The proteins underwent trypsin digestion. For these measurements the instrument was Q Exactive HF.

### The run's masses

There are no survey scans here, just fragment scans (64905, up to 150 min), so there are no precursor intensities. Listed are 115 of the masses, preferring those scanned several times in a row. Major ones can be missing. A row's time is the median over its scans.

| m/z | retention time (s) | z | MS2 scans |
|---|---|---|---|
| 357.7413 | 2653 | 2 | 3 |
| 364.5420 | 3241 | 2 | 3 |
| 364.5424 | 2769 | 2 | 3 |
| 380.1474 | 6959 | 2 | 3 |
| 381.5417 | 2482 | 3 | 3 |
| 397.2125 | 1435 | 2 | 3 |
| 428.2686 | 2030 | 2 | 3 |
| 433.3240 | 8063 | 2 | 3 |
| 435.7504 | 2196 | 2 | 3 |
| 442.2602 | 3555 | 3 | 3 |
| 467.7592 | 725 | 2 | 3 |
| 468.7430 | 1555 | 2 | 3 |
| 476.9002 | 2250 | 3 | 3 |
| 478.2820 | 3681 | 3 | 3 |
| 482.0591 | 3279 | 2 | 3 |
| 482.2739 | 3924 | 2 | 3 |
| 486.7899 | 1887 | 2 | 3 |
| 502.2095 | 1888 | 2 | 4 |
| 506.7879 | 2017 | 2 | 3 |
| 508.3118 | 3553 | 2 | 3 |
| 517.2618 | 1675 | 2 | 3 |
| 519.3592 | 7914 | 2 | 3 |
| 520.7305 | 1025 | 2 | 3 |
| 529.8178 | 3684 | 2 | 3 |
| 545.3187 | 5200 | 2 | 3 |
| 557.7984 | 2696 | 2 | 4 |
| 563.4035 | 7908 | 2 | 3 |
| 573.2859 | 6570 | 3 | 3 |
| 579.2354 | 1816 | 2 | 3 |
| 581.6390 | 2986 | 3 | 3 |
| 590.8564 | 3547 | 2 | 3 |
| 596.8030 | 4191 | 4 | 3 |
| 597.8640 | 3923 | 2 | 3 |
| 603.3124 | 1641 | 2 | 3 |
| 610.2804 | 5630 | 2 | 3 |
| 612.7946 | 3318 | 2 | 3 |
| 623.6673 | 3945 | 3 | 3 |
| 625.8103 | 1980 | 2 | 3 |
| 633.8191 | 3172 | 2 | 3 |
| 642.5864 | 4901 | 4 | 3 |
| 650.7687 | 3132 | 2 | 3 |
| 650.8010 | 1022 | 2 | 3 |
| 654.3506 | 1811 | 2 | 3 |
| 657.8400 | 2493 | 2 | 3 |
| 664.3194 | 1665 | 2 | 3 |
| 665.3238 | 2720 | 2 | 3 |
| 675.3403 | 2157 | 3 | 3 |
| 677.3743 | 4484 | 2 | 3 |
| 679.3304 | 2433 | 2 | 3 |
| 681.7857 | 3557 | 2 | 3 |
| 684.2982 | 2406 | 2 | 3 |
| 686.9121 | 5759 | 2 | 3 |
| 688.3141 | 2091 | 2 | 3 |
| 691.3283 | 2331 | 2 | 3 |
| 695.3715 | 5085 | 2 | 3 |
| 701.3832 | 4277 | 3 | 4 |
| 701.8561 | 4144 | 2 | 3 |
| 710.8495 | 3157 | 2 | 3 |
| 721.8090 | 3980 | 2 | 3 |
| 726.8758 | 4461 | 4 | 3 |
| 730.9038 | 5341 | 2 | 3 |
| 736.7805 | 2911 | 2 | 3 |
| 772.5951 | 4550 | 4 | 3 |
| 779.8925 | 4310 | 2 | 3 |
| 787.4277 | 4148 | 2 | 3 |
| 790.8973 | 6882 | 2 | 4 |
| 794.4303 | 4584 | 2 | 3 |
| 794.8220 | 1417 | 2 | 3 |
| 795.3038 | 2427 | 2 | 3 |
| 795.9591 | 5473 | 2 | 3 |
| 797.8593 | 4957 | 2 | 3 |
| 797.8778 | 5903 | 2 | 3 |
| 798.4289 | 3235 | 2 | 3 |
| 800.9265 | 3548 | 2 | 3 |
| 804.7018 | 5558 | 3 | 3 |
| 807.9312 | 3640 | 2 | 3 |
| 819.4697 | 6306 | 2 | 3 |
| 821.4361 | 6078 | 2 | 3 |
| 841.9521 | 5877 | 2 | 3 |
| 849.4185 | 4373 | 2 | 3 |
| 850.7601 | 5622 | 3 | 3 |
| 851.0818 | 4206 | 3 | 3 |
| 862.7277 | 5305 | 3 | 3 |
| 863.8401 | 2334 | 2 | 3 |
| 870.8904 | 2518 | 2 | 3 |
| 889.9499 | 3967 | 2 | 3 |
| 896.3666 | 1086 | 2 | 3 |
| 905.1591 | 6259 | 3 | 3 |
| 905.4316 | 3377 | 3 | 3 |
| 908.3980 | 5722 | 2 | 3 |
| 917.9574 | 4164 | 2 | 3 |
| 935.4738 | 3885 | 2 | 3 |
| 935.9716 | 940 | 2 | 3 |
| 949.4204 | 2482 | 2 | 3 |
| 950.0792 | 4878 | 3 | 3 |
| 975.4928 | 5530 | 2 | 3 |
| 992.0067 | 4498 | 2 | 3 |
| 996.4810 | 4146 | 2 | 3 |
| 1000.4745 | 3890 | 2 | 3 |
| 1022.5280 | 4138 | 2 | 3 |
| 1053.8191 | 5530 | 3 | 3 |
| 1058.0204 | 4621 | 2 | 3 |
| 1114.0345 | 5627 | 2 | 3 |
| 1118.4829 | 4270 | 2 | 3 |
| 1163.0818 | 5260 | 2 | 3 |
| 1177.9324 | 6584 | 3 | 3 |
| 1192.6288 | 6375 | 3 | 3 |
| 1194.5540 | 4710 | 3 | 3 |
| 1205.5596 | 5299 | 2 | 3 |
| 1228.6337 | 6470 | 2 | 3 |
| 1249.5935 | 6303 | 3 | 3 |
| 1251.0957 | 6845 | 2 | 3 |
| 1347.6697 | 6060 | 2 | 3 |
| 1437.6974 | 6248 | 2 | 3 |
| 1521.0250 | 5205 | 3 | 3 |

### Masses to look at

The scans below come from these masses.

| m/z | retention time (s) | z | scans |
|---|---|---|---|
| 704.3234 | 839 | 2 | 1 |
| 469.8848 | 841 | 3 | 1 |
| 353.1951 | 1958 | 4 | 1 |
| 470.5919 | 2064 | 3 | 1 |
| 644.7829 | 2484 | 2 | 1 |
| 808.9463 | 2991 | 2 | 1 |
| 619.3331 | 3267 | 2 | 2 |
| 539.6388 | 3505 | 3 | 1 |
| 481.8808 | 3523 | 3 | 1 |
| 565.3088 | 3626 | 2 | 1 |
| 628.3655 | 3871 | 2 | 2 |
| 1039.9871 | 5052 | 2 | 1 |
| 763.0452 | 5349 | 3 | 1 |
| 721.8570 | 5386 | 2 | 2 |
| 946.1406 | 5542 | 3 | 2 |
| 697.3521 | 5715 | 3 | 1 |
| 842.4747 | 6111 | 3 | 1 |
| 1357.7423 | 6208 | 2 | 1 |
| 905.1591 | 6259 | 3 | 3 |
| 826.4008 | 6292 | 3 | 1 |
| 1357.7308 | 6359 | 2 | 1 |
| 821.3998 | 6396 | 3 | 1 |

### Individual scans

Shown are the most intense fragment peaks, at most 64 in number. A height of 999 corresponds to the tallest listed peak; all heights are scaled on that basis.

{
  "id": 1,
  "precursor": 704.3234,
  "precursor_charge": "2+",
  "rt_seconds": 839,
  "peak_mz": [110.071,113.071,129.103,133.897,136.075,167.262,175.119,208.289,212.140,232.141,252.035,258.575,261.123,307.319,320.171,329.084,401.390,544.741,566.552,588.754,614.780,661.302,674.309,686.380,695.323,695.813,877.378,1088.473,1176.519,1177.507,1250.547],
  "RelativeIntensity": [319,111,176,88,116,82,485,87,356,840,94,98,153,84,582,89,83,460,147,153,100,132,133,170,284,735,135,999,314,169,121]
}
Interpreted peaks: y1 175.119, y2 232.141, y5 661.302, y7 877.378, y9 1088.473, y9^2 544.741, b2 320.171, b9 1176.519, b9^2 588.754, precursor-H2O^2 695.323, precursor-NH3^2 695.813, Imm-H 110.071, Imm-Y 136.075
Likeliest peptide: YRPNSEYHEGR
Assignment confidence: near certain, 99%

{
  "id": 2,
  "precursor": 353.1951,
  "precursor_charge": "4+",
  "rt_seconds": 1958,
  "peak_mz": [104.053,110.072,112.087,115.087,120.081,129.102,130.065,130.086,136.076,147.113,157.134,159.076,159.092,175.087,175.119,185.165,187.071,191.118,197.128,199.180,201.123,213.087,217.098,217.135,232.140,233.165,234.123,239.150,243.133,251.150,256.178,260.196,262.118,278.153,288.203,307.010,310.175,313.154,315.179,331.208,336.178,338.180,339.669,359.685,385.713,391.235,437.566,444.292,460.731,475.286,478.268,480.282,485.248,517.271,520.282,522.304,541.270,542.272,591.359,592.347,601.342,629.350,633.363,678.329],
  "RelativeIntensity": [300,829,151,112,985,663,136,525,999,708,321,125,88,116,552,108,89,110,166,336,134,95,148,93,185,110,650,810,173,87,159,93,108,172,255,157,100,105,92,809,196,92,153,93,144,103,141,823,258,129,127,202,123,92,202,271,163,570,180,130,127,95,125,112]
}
Interpreted peaks: y1 147.113, y2 278.153, y3 391.235, y4 520.282, y5 633.363, y6^2 385.713, y11^3 437.566, b2 256.178, y1-H2O 129.102, y1-NH3 130.086, b2-NH3 239.150, b2-NH3^2 120.081, Imm-M 104.053, Imm-H 110.072, Imm-R-NH3 112.087
Likeliest peptide: VRPDTAHIELMK
Assignment confidence: near certain, 99%

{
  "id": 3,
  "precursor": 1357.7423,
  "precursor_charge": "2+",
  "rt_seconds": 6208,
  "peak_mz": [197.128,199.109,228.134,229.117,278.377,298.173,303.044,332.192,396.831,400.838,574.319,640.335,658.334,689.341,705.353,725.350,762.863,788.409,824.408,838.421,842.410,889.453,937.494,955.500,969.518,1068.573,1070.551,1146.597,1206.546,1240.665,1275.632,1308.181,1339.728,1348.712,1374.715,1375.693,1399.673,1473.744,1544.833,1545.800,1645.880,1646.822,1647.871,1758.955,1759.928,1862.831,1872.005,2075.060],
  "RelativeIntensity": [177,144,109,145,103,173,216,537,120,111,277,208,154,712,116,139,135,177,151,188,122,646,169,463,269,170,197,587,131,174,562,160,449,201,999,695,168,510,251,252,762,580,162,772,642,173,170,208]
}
Interpreted peaks: y3 332.192, y5 574.319, y6 689.341, y7 788.409, y8 889.453, y11 1146.597, y12 1275.632, y13 1374.715, y14 1473.744, y15 1544.833, y16 1645.880, y17 1758.955, y18 1872.005, b2 197.128, b3 298.173, b7 640.335, b9 842.410, b10 955.500, b11 1068.573, b13 1240.665, b14 1339.728, b9-H2O 824.408, b10-H2O 937.494, precursor-NH3^2 1348.712, int IN 228.134, int VE 229.117
Likeliest peptide: VPTPTGSTTILTAVVEGTVTVDEINAK as its M+1 isotope
Assignment confidence: near certain, 99%

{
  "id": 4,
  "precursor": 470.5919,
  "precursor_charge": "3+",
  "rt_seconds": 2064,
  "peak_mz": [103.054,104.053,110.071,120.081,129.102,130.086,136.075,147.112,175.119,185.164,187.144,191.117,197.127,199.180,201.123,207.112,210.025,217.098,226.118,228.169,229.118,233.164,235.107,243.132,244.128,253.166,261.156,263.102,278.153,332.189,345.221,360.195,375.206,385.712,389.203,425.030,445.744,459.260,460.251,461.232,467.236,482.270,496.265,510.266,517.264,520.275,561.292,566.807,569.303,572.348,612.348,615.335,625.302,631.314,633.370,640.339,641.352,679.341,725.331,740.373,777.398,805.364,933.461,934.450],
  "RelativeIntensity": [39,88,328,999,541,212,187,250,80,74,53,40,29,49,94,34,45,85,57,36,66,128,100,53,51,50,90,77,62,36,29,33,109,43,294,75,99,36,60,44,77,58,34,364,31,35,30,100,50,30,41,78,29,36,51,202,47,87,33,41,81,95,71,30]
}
The same neutral mass as scan 2, in a different charge state, but 2 min later. The peaks in common include that scan's y1, y2, y4 and y6^2.
Interpreted peaks: y1 147.112, y2 278.153, y4 520.275, y6^2 385.712, b5 569.303, b6 640.339, b7 777.398, b7^2 389.203, b8^2 445.744, b9^2 510.266, b10^2 566.807, y1-H2O 129.102, y1-NH3 130.086, b2-NH3^2 120.081, b4-NH3^2 226.118, a6 612.348, int IE 243.132, Imm-M 104.053, Imm-H 110.071
Likeliest peptide: VRPDTAHIELMK
Assignment confidence: near certain, 98%

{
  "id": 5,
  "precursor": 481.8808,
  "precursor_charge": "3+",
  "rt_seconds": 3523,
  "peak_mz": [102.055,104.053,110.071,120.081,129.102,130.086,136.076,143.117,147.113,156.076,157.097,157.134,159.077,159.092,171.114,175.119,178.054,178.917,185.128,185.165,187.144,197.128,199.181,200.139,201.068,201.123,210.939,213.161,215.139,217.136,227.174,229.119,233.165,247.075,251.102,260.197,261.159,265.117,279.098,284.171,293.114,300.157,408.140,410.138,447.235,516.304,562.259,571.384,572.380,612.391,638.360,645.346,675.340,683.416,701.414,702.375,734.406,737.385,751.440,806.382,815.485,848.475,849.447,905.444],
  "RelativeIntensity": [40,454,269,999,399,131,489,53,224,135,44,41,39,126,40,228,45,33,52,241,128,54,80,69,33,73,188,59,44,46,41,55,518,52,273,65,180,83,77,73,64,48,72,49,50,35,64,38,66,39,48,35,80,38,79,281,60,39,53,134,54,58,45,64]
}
Interpreted peaks: y1 147.113, y2 284.171, y3 447.235, y4 562.259, y5 675.340, y6 806.382, y7 905.444, b2 247.075, b3 410.138, y1-H2O 129.102, y1-NH3 130.086, int DYE 408.140, Imm-E 102.055, Imm-M 104.053, Imm-H 110.071, Imm-Y 136.076
Likeliest peptide: MDYEVMLDYHK
Assignment confidence: near certain, 99%

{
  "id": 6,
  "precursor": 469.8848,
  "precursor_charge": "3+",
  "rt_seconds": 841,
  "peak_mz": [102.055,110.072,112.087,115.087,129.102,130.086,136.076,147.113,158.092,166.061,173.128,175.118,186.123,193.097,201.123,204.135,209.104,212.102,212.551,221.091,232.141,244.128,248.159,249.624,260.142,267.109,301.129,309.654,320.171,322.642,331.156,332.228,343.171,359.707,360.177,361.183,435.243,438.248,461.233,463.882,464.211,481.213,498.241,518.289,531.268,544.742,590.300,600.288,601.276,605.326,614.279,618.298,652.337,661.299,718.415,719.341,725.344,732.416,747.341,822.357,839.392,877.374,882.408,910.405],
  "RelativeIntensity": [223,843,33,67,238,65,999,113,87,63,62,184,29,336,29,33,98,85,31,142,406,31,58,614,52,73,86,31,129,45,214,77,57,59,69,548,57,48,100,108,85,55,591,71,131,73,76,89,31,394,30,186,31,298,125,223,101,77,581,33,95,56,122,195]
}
Same neutral mass as scan 1, at another charge and at about the same time. Shared peaks include scan 1's b2, y1, y2, y5, y7 and y9^2.
Interpreted peaks: y1 175.118, y2 232.141, y3 361.183, y4 498.241, y4^2 249.624, y5 661.299, y5^2 331.156, y7 877.374, y9^2 544.742, b2 320.171, b4 531.268, b5 618.298, b5^2 309.654, b6 747.341, b7 910.405, y1-NH3 158.092, y3-H2O 343.171, y4-NH3 481.213, y5-NH3^2 322.642, y10-NH3^2 614.279, b5-H2O 600.288, b5-NH3 601.276, a5 590.300, a7 882.408, precursor-H2O^3 463.882, precursor-NH3^3 464.211, int PN 212.102, int HE 267.109, int YH 301.129, Imm-E 102.055, Imm-H 110.072, Imm-R-NH3 112.087, Imm-Y 136.076
Likeliest peptide: YRPNSEYHEGR
Assignment confidence: near certain, 99%

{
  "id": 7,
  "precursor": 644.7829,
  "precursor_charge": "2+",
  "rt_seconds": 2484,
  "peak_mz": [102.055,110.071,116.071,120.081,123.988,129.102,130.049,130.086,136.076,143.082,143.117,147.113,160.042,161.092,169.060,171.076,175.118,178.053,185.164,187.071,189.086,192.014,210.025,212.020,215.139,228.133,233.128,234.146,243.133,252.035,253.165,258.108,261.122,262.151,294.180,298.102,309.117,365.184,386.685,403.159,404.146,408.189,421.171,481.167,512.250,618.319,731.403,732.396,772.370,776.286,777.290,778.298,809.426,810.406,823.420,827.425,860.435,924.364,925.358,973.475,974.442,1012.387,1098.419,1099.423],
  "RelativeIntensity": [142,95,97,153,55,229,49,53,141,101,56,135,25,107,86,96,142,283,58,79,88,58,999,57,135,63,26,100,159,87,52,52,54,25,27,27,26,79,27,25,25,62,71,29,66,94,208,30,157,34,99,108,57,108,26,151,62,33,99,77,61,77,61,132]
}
Interpreted peaks: y1 147.113, y2 234.146, y3 365.184, y4 512.250, y6 772.370, y6^2 386.685, b2 187.071, b8 777.290, b9 924.364, y1-H2O 129.102, y1-NH3 130.086, b2-H2O 169.060, b3-H2O 298.102, a1 102.055, int PYF 408.189, Imm-F 120.081, Imm-Y 136.076
Likeliest peptide: EGEGGSPYFMSK
Assignment confidence: near certain, 99%

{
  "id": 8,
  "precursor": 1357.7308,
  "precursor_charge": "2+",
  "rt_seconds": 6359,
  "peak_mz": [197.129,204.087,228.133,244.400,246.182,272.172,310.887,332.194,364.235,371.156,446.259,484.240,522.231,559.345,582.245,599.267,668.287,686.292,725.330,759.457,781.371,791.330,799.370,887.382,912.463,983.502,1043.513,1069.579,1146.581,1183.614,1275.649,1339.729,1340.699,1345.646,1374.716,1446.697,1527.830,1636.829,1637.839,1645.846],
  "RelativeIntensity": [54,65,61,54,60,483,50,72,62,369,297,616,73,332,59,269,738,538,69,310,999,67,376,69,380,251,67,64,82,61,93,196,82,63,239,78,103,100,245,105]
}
Interpreted peaks: y3 332.194, y12 1275.649, y13 1374.716, b2 197.129
Likeliest peptide: VPTPTGSTTILTAVVEGTVTVDEINAK as its M+1 isotope
Assignment confidence: toss-up, 60%

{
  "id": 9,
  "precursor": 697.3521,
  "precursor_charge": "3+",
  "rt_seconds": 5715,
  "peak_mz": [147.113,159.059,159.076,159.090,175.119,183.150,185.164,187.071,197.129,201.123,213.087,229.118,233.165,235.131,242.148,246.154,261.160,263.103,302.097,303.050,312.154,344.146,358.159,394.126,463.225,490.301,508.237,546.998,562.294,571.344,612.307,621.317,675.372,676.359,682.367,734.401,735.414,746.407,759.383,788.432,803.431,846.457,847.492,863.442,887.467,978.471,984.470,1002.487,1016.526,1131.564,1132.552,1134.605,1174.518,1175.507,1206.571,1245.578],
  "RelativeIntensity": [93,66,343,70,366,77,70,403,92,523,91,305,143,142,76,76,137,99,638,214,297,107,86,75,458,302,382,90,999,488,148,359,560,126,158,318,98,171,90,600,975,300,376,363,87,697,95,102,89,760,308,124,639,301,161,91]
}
Interpreted peaks: y1 175.119, y4 463.225, y5 562.294, y6 675.372, y7 746.407, y8 803.431, b2 229.118, b5 612.307, b6 759.383, b8 1002.487, b10 1174.518, b8-H2O 984.470, a2 201.123, int LGA 242.148, int EDG 302.097
Likeliest peptide: DLVHFFNEDGLGAIVNSSR
Assignment confidence: near certain, 99%

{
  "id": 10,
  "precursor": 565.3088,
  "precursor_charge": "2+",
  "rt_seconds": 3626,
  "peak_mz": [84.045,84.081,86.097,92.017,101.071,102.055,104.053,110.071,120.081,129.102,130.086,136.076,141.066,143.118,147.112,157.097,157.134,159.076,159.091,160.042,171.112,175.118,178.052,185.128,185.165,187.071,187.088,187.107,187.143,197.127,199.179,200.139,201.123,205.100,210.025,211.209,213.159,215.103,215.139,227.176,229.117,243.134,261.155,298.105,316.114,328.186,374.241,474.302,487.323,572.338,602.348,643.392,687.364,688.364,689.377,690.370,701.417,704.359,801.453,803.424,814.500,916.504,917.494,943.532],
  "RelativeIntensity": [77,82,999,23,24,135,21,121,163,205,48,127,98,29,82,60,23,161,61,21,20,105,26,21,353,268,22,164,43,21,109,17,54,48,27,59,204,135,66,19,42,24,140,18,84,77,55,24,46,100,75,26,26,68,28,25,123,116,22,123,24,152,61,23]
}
Interpreted peaks: y1 147.112, y2 261.155, y3 374.241, y4 487.323, y5 602.348, y6 701.417, y7 814.500, b2 187.071, b3 316.114, y1-H2O 129.102, y1-NH3 130.086, b3-H2O 298.105, a2 159.076, int IVD 328.186, Imm-E-H2O 84.045, Imm-K-NH3 84.081, Imm-L/I 86.097, Imm-E 102.055
Likeliest peptide: GEEIVDLINK
Assignment confidence: near certain, 99%

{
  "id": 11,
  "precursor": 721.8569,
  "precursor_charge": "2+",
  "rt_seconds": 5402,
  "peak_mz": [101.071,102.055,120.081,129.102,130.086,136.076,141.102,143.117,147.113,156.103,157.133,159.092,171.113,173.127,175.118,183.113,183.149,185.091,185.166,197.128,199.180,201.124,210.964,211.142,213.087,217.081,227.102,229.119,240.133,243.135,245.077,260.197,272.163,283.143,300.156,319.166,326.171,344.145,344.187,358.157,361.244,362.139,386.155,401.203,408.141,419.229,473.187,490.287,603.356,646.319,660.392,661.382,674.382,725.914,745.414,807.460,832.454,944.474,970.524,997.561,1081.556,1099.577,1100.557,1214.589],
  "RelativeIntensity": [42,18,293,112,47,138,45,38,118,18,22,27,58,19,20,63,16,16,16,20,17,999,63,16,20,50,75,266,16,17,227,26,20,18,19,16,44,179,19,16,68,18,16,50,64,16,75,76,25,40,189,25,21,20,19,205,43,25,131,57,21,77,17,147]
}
Interpreted peaks: y1 147.113, y2 260.197, y3 361.244, y4 490.287, y6 660.392, y7 807.460, y8 970.524, y9 1099.577, y10 1214.589, b2 229.119, b3 344.145, b4 473.187, y1-H2O 129.102, y1-NH3 130.086, y9-H2O 1081.556, a2 201.124, int GL-CO 143.117, int GL 171.113, int DE-CO 217.081, int LE 243.135, int DE 245.077, int GLE 300.156, int GLET 401.203, int DEY 408.141, Imm-E 102.055, Imm-F 120.081, Imm-Y 136.076
Likeliest peptide: DIDEYFGLETLK
Assignment confidence: near certain, 99%

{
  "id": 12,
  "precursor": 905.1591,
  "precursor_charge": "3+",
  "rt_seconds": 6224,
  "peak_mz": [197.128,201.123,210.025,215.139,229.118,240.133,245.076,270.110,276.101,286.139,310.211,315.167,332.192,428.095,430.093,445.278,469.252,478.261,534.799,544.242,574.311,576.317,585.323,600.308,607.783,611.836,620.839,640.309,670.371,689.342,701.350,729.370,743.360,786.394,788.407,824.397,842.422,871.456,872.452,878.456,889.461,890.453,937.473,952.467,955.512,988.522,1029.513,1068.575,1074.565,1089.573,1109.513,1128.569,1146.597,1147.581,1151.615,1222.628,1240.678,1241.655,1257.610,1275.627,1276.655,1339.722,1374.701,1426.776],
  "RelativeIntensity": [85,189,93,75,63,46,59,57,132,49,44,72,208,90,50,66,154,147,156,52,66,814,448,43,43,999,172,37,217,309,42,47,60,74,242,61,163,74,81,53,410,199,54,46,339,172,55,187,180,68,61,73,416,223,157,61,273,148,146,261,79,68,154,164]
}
Interpreted peaks: y3 332.192, y4 445.278, y5 574.311, y6 689.342, y7 788.407, y8 889.461, y9 988.522, y10 1089.573, y11 1146.597, y12 1275.627, y13 1374.701, b2 197.128, b9 842.422, b10 955.512, b11 1068.575, b13 1240.678, b14 1339.722, y2-NH3 201.123, y3-NH3 315.167, y8-H2O 871.456, y8-NH3 872.452, y11-H2O 1128.569, y12-H2O 1257.610, b5-H2O 478.261, b12-H2O 1151.615, int TI 215.139, int VE 229.118, int DE 245.076, int VEG 286.139
Likeliest peptide: VPTPTGSTTILTAVVEGTVTVDEINAK
Assignment confidence: near certain, 99%

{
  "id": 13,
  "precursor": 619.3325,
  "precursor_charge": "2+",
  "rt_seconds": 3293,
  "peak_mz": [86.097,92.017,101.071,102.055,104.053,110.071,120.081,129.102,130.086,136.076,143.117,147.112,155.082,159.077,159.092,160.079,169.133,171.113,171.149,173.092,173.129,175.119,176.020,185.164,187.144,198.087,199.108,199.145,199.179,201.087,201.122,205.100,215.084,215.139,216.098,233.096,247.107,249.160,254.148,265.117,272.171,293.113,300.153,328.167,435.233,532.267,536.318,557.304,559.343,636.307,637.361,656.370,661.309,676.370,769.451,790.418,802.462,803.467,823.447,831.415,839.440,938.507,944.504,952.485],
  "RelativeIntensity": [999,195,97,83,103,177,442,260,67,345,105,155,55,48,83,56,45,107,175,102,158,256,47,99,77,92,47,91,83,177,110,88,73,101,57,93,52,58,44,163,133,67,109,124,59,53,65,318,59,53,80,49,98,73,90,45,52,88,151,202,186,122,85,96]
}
Interpreted peaks: y1 175.119, y2 272.171, y3 435.233, y5 676.370, y6 839.440, y7 938.507, b2 201.087, b3 300.153, a1 102.055, a2 173.092, Imm-L/I 86.097, Imm-Q 101.071, Imm-Y 136.076
Likeliest peptide: EAVVYQIYPR
Assignment confidence: near certain, 99%

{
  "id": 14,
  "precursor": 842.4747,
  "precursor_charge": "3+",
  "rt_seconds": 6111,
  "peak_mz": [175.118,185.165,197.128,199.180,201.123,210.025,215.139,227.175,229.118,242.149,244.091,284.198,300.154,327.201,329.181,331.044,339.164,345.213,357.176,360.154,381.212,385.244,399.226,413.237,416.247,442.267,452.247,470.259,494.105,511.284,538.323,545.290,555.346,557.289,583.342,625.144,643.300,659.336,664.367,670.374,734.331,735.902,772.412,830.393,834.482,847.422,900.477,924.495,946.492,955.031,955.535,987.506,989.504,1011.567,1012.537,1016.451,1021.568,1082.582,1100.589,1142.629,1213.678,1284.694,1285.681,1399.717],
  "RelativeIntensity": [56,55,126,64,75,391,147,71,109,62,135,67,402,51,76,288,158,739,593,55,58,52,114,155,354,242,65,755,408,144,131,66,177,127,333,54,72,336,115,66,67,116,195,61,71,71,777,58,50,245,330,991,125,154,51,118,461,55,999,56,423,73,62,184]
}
Interpreted peaks: y3 345.213, y4 416.247, y5 545.290, y6 659.336, y7 772.412, y9 900.477, y10 987.506, y11 1100.589, y12 1213.678, y13 1284.694, y14 1399.717, b2 201.123, y3-H2O 327.201, y4-NH3 399.226, y11-H2O 1082.582, b7-NH3^2 413.237, int II-CO 199.180, int II 227.175, int ID 229.118, int GAI 242.149, int NE 244.091, int GII 284.198, int IDA 300.154, int LSGA 329.181, int INE-H2O 339.164, int INE 357.176, int AILS 385.244
Likeliest peptide: ISIRDTRGIIDAILSGAINEAPTK as its M+1 isotope
Assignment confidence: near certain, 99%

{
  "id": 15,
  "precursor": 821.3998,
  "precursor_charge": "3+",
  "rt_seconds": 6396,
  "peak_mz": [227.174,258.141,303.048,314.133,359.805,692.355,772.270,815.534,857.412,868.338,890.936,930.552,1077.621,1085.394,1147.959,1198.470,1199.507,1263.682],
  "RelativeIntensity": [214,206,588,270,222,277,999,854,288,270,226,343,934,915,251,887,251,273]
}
Interpreted peaks: y7 815.534, y8 930.552, y9 1077.621, y10 1263.682, b7 772.270, b10 1085.394, b11 1198.470, int PTD 314.133
Likeliest peptide: GMEHGMEPTDLWFDPLFLVVK as its M+1 isotope
Assignment confidence: very likely, 90%

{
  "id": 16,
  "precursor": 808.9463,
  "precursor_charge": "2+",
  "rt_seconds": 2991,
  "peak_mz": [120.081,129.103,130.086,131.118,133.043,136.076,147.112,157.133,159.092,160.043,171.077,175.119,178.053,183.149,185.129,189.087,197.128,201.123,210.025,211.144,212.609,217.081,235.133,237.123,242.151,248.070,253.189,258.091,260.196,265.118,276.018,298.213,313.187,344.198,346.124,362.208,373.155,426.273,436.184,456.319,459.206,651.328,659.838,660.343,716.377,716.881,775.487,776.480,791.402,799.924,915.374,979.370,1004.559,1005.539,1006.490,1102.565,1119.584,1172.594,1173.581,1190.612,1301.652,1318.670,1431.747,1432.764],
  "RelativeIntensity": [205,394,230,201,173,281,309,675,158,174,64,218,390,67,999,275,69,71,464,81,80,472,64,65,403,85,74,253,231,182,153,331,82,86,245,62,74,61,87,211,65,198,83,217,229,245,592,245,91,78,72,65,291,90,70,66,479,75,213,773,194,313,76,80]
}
Interpreted peaks: y1 147.112, y2 260.196, y4 456.319, y6 775.487, y8 1004.559, y9 1119.584, y10 1190.612, y11 1318.670, y11^2 659.838, y12 1431.747, y12^2 716.377, b2 185.129, b3 298.213, b4 426.273, y1-H2O 129.103, y1-NH3 130.086, y9-NH3 1102.565, y10-H2O 1172.594, y10-NH3 1173.581, y11-NH3 1301.652, y11-NH3^2 651.328, a2 157.133, precursor-NH3^2 799.924, int PV 197.128, int LQ 242.151, int LQA 313.187, Imm-Y 136.076, y11^2 13C 660.343, y12^2 13C 716.881
Likeliest peptide: ALLQADNDYRPVLK as its M+1 isotope
Assignment confidence: very likely, 90%

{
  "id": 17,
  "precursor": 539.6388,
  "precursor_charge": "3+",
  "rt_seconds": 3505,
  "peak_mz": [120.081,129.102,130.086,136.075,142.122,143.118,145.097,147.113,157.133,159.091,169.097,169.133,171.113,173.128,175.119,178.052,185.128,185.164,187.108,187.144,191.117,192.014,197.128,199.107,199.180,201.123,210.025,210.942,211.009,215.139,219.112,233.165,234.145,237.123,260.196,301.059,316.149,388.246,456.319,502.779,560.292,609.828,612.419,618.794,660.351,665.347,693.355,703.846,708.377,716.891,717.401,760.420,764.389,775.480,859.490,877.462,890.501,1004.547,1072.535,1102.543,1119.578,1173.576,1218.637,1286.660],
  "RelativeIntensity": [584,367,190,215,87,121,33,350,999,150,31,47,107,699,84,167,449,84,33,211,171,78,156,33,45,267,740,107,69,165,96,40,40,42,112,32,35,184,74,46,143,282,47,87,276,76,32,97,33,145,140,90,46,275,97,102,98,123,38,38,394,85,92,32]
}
Interpreted peaks: y1 147.113, y2 260.196, y4 456.319, y5 612.419, y6 775.480, y6^2 388.246, y7 890.501, y8 1004.547, y8^2 502.779, y9 1119.578, y9^2 560.292, y10 1218.637, y10^2 609.828, y11^2 660.351, y12^2 716.891, b2 185.128, y1-H2O 129.102, y1-NH3 130.086, y9-NH3 1102.543, y12-NH3^2 708.377, a2 157.133, int PV-CO 169.133, int TV-CO 173.128, int LT-CO 187.144, int PV 197.128, int TV 201.123, int LT 215.139, int TVD 316.149, Imm-Y 136.075
Likeliest peptide: ALLTVDNDYRPVLK
Assignment confidence: near certain, 99%

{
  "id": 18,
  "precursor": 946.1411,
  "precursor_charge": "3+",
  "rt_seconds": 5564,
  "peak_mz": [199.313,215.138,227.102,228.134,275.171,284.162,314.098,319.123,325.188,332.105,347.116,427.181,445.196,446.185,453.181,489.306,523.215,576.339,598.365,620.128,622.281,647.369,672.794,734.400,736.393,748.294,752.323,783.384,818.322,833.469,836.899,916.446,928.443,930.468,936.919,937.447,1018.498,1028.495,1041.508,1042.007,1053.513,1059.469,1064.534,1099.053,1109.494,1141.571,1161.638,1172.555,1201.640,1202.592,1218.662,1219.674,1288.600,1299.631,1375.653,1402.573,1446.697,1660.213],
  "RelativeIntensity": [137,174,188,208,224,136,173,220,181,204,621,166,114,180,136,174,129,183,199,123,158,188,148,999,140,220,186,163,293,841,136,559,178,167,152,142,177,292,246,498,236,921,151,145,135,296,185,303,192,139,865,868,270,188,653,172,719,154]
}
Interpreted peaks: y2 275.171, y4 489.306, y5 576.339, y6 647.369, y7 734.400, y8 833.469, y11 1161.638, y12 1218.662, b4 453.181, b7 818.322, b9 1059.469, b10 1172.555, b13^2 752.323, y12-NH3 1201.640, b19-H2O^2 1042.007, int DDT-H2O 314.098, int DDT 332.105, y12 13C 1219.674
Likeliest peptide: SNNHMYAQIIDDTIGNTLVSASTLQK as its M+2 isotope
Assignment confidence: near certain, 99%

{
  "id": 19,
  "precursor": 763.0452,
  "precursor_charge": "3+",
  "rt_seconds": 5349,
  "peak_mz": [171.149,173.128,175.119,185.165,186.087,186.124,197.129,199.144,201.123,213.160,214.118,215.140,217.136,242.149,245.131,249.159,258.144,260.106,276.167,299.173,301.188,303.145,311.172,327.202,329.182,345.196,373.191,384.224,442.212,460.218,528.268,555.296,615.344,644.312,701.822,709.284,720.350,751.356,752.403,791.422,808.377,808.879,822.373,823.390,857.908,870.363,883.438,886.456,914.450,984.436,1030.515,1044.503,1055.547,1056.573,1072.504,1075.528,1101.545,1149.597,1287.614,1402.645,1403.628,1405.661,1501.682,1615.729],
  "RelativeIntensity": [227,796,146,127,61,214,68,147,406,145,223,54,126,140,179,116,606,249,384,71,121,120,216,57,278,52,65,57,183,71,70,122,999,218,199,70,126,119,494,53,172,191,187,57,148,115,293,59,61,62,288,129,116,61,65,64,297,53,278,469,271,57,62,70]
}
Interpreted peaks: y1 175.119, y2 276.167, y5 615.344, y6 752.403, y7 883.438, y8 1030.515, y9 1101.545, y11 1287.614, y11^2 644.312, y12 1402.645, y12^2 701.822, y13 1501.682, y13^2 751.356, y14 1615.729, y14^2 808.377, y15^2 857.908, y16^2 914.450, b2 201.123, b3 258.144, b4 329.182, b5 460.218, y5-H2O^2 299.173, b4-H2O 311.172, b5-H2O 442.212, b6-H2O 555.296, a2 173.128, a4 301.188, int LV-CO 185.165, int VN-CO 186.124, int LV 213.160, int VN 214.118, int ML-CO 217.136, int LGA 242.149, int ML 245.131, int GAM 260.106, int LVN 327.202, int LGAM 373.191, y14^2 13C 808.879
Likeliest peptide: SLGAMLVNVDGEAFMHPLETR
Assignment confidence: near certain, 99%

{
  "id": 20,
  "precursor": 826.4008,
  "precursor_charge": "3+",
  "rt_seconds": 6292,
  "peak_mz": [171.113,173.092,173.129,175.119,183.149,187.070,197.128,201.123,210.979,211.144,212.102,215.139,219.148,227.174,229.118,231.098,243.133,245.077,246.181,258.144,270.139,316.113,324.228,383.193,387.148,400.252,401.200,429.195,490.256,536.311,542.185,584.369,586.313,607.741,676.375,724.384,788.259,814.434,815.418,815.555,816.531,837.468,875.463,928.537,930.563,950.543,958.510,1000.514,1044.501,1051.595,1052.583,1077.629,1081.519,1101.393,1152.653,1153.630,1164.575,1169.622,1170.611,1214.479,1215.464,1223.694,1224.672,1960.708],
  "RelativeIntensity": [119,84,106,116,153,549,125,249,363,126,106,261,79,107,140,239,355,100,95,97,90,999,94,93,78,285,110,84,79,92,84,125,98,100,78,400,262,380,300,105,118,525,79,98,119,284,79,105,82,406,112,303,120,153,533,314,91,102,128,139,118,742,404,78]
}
Interpreted peaks: y2 246.181, y3^2 173.129, y8 930.563, y9 1077.629, b7 788.259, b10 1101.393, b11 1214.479, b11^2 607.741
Likeliest peptide: GMEHGM[+15.9949]EPTDLWFDPLFLVVK
Assignment confidence: toss-up, 55%
Next best: GM[+15.9949]EHGMEPTDLWFDPLFLVVK (long shot, 20%)
The site of the modification is ambiguous.

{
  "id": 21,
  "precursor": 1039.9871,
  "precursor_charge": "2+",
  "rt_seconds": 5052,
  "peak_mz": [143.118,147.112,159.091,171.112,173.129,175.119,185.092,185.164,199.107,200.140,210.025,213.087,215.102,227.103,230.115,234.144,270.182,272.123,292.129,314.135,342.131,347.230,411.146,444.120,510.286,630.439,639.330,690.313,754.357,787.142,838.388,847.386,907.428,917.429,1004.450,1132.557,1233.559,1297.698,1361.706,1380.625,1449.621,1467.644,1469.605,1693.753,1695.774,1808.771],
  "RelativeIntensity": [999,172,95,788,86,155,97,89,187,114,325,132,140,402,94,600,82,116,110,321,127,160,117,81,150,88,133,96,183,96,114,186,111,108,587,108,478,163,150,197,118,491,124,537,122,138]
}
Interpreted peaks: y1 147.112, y2 234.144, y3 347.230, y4 510.286, y5 639.330, y6 754.357, y7 917.429, y8 1004.450, y10 1233.559, y11 1380.625, y12 1467.644, y14 1693.753, y14^2 847.386, y15 1808.771, b2 171.112, b3 270.182, y14-H2O^2 838.388, a2 143.118, int DP-CO 185.092, int PE-CO 199.107, int DP 213.087, int VD 215.102, int PE 227.103, int PES 314.135, int DPE 342.131
Likeliest peptide: GIVDPESFTQSYDEYISK as its M+1 isotope
Assignment confidence: near certain, 99%

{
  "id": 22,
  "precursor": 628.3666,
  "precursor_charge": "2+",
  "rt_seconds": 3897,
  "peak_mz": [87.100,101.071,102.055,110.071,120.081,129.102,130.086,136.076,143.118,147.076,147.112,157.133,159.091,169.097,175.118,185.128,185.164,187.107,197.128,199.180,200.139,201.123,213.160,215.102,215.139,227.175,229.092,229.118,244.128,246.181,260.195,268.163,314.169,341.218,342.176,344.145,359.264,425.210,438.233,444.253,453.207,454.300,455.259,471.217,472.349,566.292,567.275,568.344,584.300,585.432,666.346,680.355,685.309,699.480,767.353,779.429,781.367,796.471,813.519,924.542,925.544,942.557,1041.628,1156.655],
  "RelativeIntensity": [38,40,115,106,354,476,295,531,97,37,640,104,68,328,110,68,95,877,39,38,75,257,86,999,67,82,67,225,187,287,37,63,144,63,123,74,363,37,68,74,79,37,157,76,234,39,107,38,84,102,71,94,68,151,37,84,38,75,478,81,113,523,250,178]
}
Interpreted peaks: y1 147.112, y2 246.181, y3 359.264, y4 472.349, y5 585.432, y6 699.480, y7 813.519, y8 942.557, y9 1041.628, y10 1156.655, b2 215.102, b3 314.169, y1-H2O 129.102, y1-NH3 130.086, y8-H2O 924.542, b7-NH3 767.353, a2 187.107, int LV-CO 185.164, int LL-CO 199.180, int VE-CO 201.123, int LV 213.160, int LL 227.175, int NN 229.092, int VE 229.118, int NLL 341.218, int NNL 342.176, int DVE 344.145, int NLLL 454.300, int NNLL 455.259, int ENNL 471.217, Imm-E 102.055
Likeliest peptide: VDVENNLLLVK
Assignment confidence: near certain, 99%

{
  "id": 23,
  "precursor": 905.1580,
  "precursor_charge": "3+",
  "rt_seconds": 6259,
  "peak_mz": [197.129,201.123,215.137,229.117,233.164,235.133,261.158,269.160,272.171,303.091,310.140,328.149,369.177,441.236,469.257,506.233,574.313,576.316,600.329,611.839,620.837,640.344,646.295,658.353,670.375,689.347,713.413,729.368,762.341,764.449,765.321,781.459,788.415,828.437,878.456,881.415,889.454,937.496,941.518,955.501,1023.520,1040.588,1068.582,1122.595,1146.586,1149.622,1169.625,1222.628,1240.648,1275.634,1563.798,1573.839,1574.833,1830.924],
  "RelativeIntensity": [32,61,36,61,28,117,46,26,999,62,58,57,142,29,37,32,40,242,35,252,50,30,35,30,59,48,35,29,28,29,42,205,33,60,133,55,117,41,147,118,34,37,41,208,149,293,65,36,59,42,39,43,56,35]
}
The same precursor as scan 12. The peaks in common include scan 12's b10, b11, y5, y6, y7, y8, y11 and y12.
Interpreted peaks: y5 574.313, y6 689.347, y7 788.415, y8 889.454, y11 1146.586, y12 1275.634, b2 197.129, b10 955.501, b11 1068.582, b12 1169.625, b13 1240.648, y2-NH3 201.123, b10-H2O 937.496, a11 1040.588
Likeliest peptide: VPTPTGSTTILTAVVEGTVTVDEINAK
Assignment confidence: very likely, 90%

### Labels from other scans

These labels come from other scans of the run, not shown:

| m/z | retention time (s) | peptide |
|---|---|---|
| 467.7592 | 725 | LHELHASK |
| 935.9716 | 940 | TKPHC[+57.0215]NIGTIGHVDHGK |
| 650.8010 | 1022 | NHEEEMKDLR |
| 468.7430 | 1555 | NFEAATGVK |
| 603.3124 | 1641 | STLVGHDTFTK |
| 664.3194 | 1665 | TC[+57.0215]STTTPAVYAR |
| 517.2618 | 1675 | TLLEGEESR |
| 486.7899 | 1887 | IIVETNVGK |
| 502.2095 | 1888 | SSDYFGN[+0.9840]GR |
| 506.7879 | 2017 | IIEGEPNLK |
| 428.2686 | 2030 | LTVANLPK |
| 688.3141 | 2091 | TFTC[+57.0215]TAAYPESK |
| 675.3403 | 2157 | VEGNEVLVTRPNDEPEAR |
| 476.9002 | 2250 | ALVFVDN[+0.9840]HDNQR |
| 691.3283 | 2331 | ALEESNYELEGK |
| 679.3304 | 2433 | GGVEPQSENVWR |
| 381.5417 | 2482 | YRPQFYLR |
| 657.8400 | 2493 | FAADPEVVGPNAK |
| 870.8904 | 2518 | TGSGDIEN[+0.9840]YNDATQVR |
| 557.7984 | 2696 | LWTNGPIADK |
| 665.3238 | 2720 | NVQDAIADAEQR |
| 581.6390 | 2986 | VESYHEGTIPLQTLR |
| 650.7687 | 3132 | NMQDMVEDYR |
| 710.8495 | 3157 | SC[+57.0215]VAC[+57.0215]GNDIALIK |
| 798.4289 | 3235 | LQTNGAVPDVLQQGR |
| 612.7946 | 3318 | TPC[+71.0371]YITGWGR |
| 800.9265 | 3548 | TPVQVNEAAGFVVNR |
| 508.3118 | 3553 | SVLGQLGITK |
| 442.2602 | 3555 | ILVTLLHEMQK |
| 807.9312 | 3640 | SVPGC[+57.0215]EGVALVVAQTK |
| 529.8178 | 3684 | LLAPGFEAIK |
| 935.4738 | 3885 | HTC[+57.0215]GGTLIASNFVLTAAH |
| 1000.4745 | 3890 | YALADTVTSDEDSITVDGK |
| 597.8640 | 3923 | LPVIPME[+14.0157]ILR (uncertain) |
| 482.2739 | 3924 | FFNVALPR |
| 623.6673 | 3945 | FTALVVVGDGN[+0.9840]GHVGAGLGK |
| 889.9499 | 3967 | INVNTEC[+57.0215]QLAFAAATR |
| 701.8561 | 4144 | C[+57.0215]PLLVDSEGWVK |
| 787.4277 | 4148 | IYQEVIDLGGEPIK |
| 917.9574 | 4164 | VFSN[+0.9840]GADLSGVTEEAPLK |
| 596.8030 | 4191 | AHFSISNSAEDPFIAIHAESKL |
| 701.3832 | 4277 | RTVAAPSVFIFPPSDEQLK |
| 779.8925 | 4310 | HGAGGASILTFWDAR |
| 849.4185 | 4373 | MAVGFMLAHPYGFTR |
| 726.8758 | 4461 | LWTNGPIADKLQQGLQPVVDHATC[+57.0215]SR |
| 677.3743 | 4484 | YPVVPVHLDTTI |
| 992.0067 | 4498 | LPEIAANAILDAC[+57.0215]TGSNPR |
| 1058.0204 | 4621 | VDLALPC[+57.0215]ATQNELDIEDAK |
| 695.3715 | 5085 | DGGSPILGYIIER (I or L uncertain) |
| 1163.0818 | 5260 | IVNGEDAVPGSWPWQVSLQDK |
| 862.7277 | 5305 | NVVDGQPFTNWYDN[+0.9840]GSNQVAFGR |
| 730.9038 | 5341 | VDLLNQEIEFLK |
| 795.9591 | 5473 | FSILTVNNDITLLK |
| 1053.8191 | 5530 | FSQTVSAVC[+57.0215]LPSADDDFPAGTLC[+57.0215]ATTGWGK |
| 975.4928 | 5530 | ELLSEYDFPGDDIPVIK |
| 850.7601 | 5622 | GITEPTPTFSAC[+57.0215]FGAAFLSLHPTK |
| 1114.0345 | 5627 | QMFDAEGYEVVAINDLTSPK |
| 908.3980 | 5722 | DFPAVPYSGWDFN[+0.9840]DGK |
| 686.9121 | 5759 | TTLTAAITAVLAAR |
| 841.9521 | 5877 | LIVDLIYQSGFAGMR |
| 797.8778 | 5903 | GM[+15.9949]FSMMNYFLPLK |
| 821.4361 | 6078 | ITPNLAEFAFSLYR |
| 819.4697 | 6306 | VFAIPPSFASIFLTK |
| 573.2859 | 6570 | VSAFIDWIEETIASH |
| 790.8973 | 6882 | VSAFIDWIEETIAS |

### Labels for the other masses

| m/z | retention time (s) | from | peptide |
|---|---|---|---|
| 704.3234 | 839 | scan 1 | YRPNSEYHEGR |
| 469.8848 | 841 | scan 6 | YRPNSEYHEGR |
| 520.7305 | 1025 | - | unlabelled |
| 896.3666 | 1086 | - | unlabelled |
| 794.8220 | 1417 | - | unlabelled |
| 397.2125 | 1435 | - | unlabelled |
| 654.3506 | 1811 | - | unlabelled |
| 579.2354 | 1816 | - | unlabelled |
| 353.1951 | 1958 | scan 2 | VRPDTAHIELMK |
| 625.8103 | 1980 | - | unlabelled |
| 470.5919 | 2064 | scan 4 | VRPDTAHIELMK |
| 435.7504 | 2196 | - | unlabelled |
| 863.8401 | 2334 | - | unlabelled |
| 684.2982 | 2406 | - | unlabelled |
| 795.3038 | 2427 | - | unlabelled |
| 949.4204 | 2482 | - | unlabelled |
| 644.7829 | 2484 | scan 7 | EGEGGSPYFMSK |
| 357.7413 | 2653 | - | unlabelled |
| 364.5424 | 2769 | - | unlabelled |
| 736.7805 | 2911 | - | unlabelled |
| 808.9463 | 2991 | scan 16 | ALLQADNDYRPVLK as its M+1 isotope |
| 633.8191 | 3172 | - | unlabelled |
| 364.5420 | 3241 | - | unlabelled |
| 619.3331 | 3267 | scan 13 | EAVVYQIYPR |
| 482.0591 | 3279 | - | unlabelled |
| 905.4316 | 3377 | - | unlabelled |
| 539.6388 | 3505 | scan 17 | ALLTVDNDYRPVLK |
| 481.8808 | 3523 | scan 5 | MDYEVMLDYHK |
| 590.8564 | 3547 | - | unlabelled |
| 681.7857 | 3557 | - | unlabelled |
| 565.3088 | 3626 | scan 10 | GEEIVDLINK |
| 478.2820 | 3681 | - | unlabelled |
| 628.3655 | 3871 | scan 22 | VDVENNLLLVK |
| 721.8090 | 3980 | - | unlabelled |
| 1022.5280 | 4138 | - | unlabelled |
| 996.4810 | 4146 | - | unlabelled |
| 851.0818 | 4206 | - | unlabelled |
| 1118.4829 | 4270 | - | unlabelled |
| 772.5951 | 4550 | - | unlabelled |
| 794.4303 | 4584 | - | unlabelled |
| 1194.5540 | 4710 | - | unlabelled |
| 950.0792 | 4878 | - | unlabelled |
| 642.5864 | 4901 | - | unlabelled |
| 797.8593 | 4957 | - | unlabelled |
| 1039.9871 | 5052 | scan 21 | GIVDPESFTQSYDEYISK as its M+1 isotope |
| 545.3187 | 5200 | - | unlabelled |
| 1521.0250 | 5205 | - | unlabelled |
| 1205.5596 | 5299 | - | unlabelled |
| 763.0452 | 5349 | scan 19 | SLGAMLVNVDGEAFMHPLETR |
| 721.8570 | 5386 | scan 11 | DIDEYFGLETLK |
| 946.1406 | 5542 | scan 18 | SNNHMYAQIIDDTIGNTLVSASTLQK as its M+2 isotope |
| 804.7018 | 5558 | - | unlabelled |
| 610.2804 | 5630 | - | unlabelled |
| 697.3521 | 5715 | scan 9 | DLVHFFNEDGLGAIVNSSR |
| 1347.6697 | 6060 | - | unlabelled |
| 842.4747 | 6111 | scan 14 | ISIRDTRGIIDAILSGAINEAPTK as its M+1 isotope |
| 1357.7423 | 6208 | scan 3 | VPTPTGSTTILTAVVEGTVTVDEINAK as its M+1 isotope |
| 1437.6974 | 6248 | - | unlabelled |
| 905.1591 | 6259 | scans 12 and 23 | VPTPTGSTTILTAVVEGTVTVDEINAK |
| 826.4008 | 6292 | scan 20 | GMEHGM[+15.9949]EPTDLWFDPLFLVVK (uncertain) |
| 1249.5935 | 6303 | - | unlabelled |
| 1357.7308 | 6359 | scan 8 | VPTPTGSTTILTAVVEGTVTVDEINAK as its M+1 isotope (uncertain) |
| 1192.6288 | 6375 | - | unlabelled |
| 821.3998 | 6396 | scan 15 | GMEHGMEPTDLWFDPLFLVVK as its M+1 isotope |
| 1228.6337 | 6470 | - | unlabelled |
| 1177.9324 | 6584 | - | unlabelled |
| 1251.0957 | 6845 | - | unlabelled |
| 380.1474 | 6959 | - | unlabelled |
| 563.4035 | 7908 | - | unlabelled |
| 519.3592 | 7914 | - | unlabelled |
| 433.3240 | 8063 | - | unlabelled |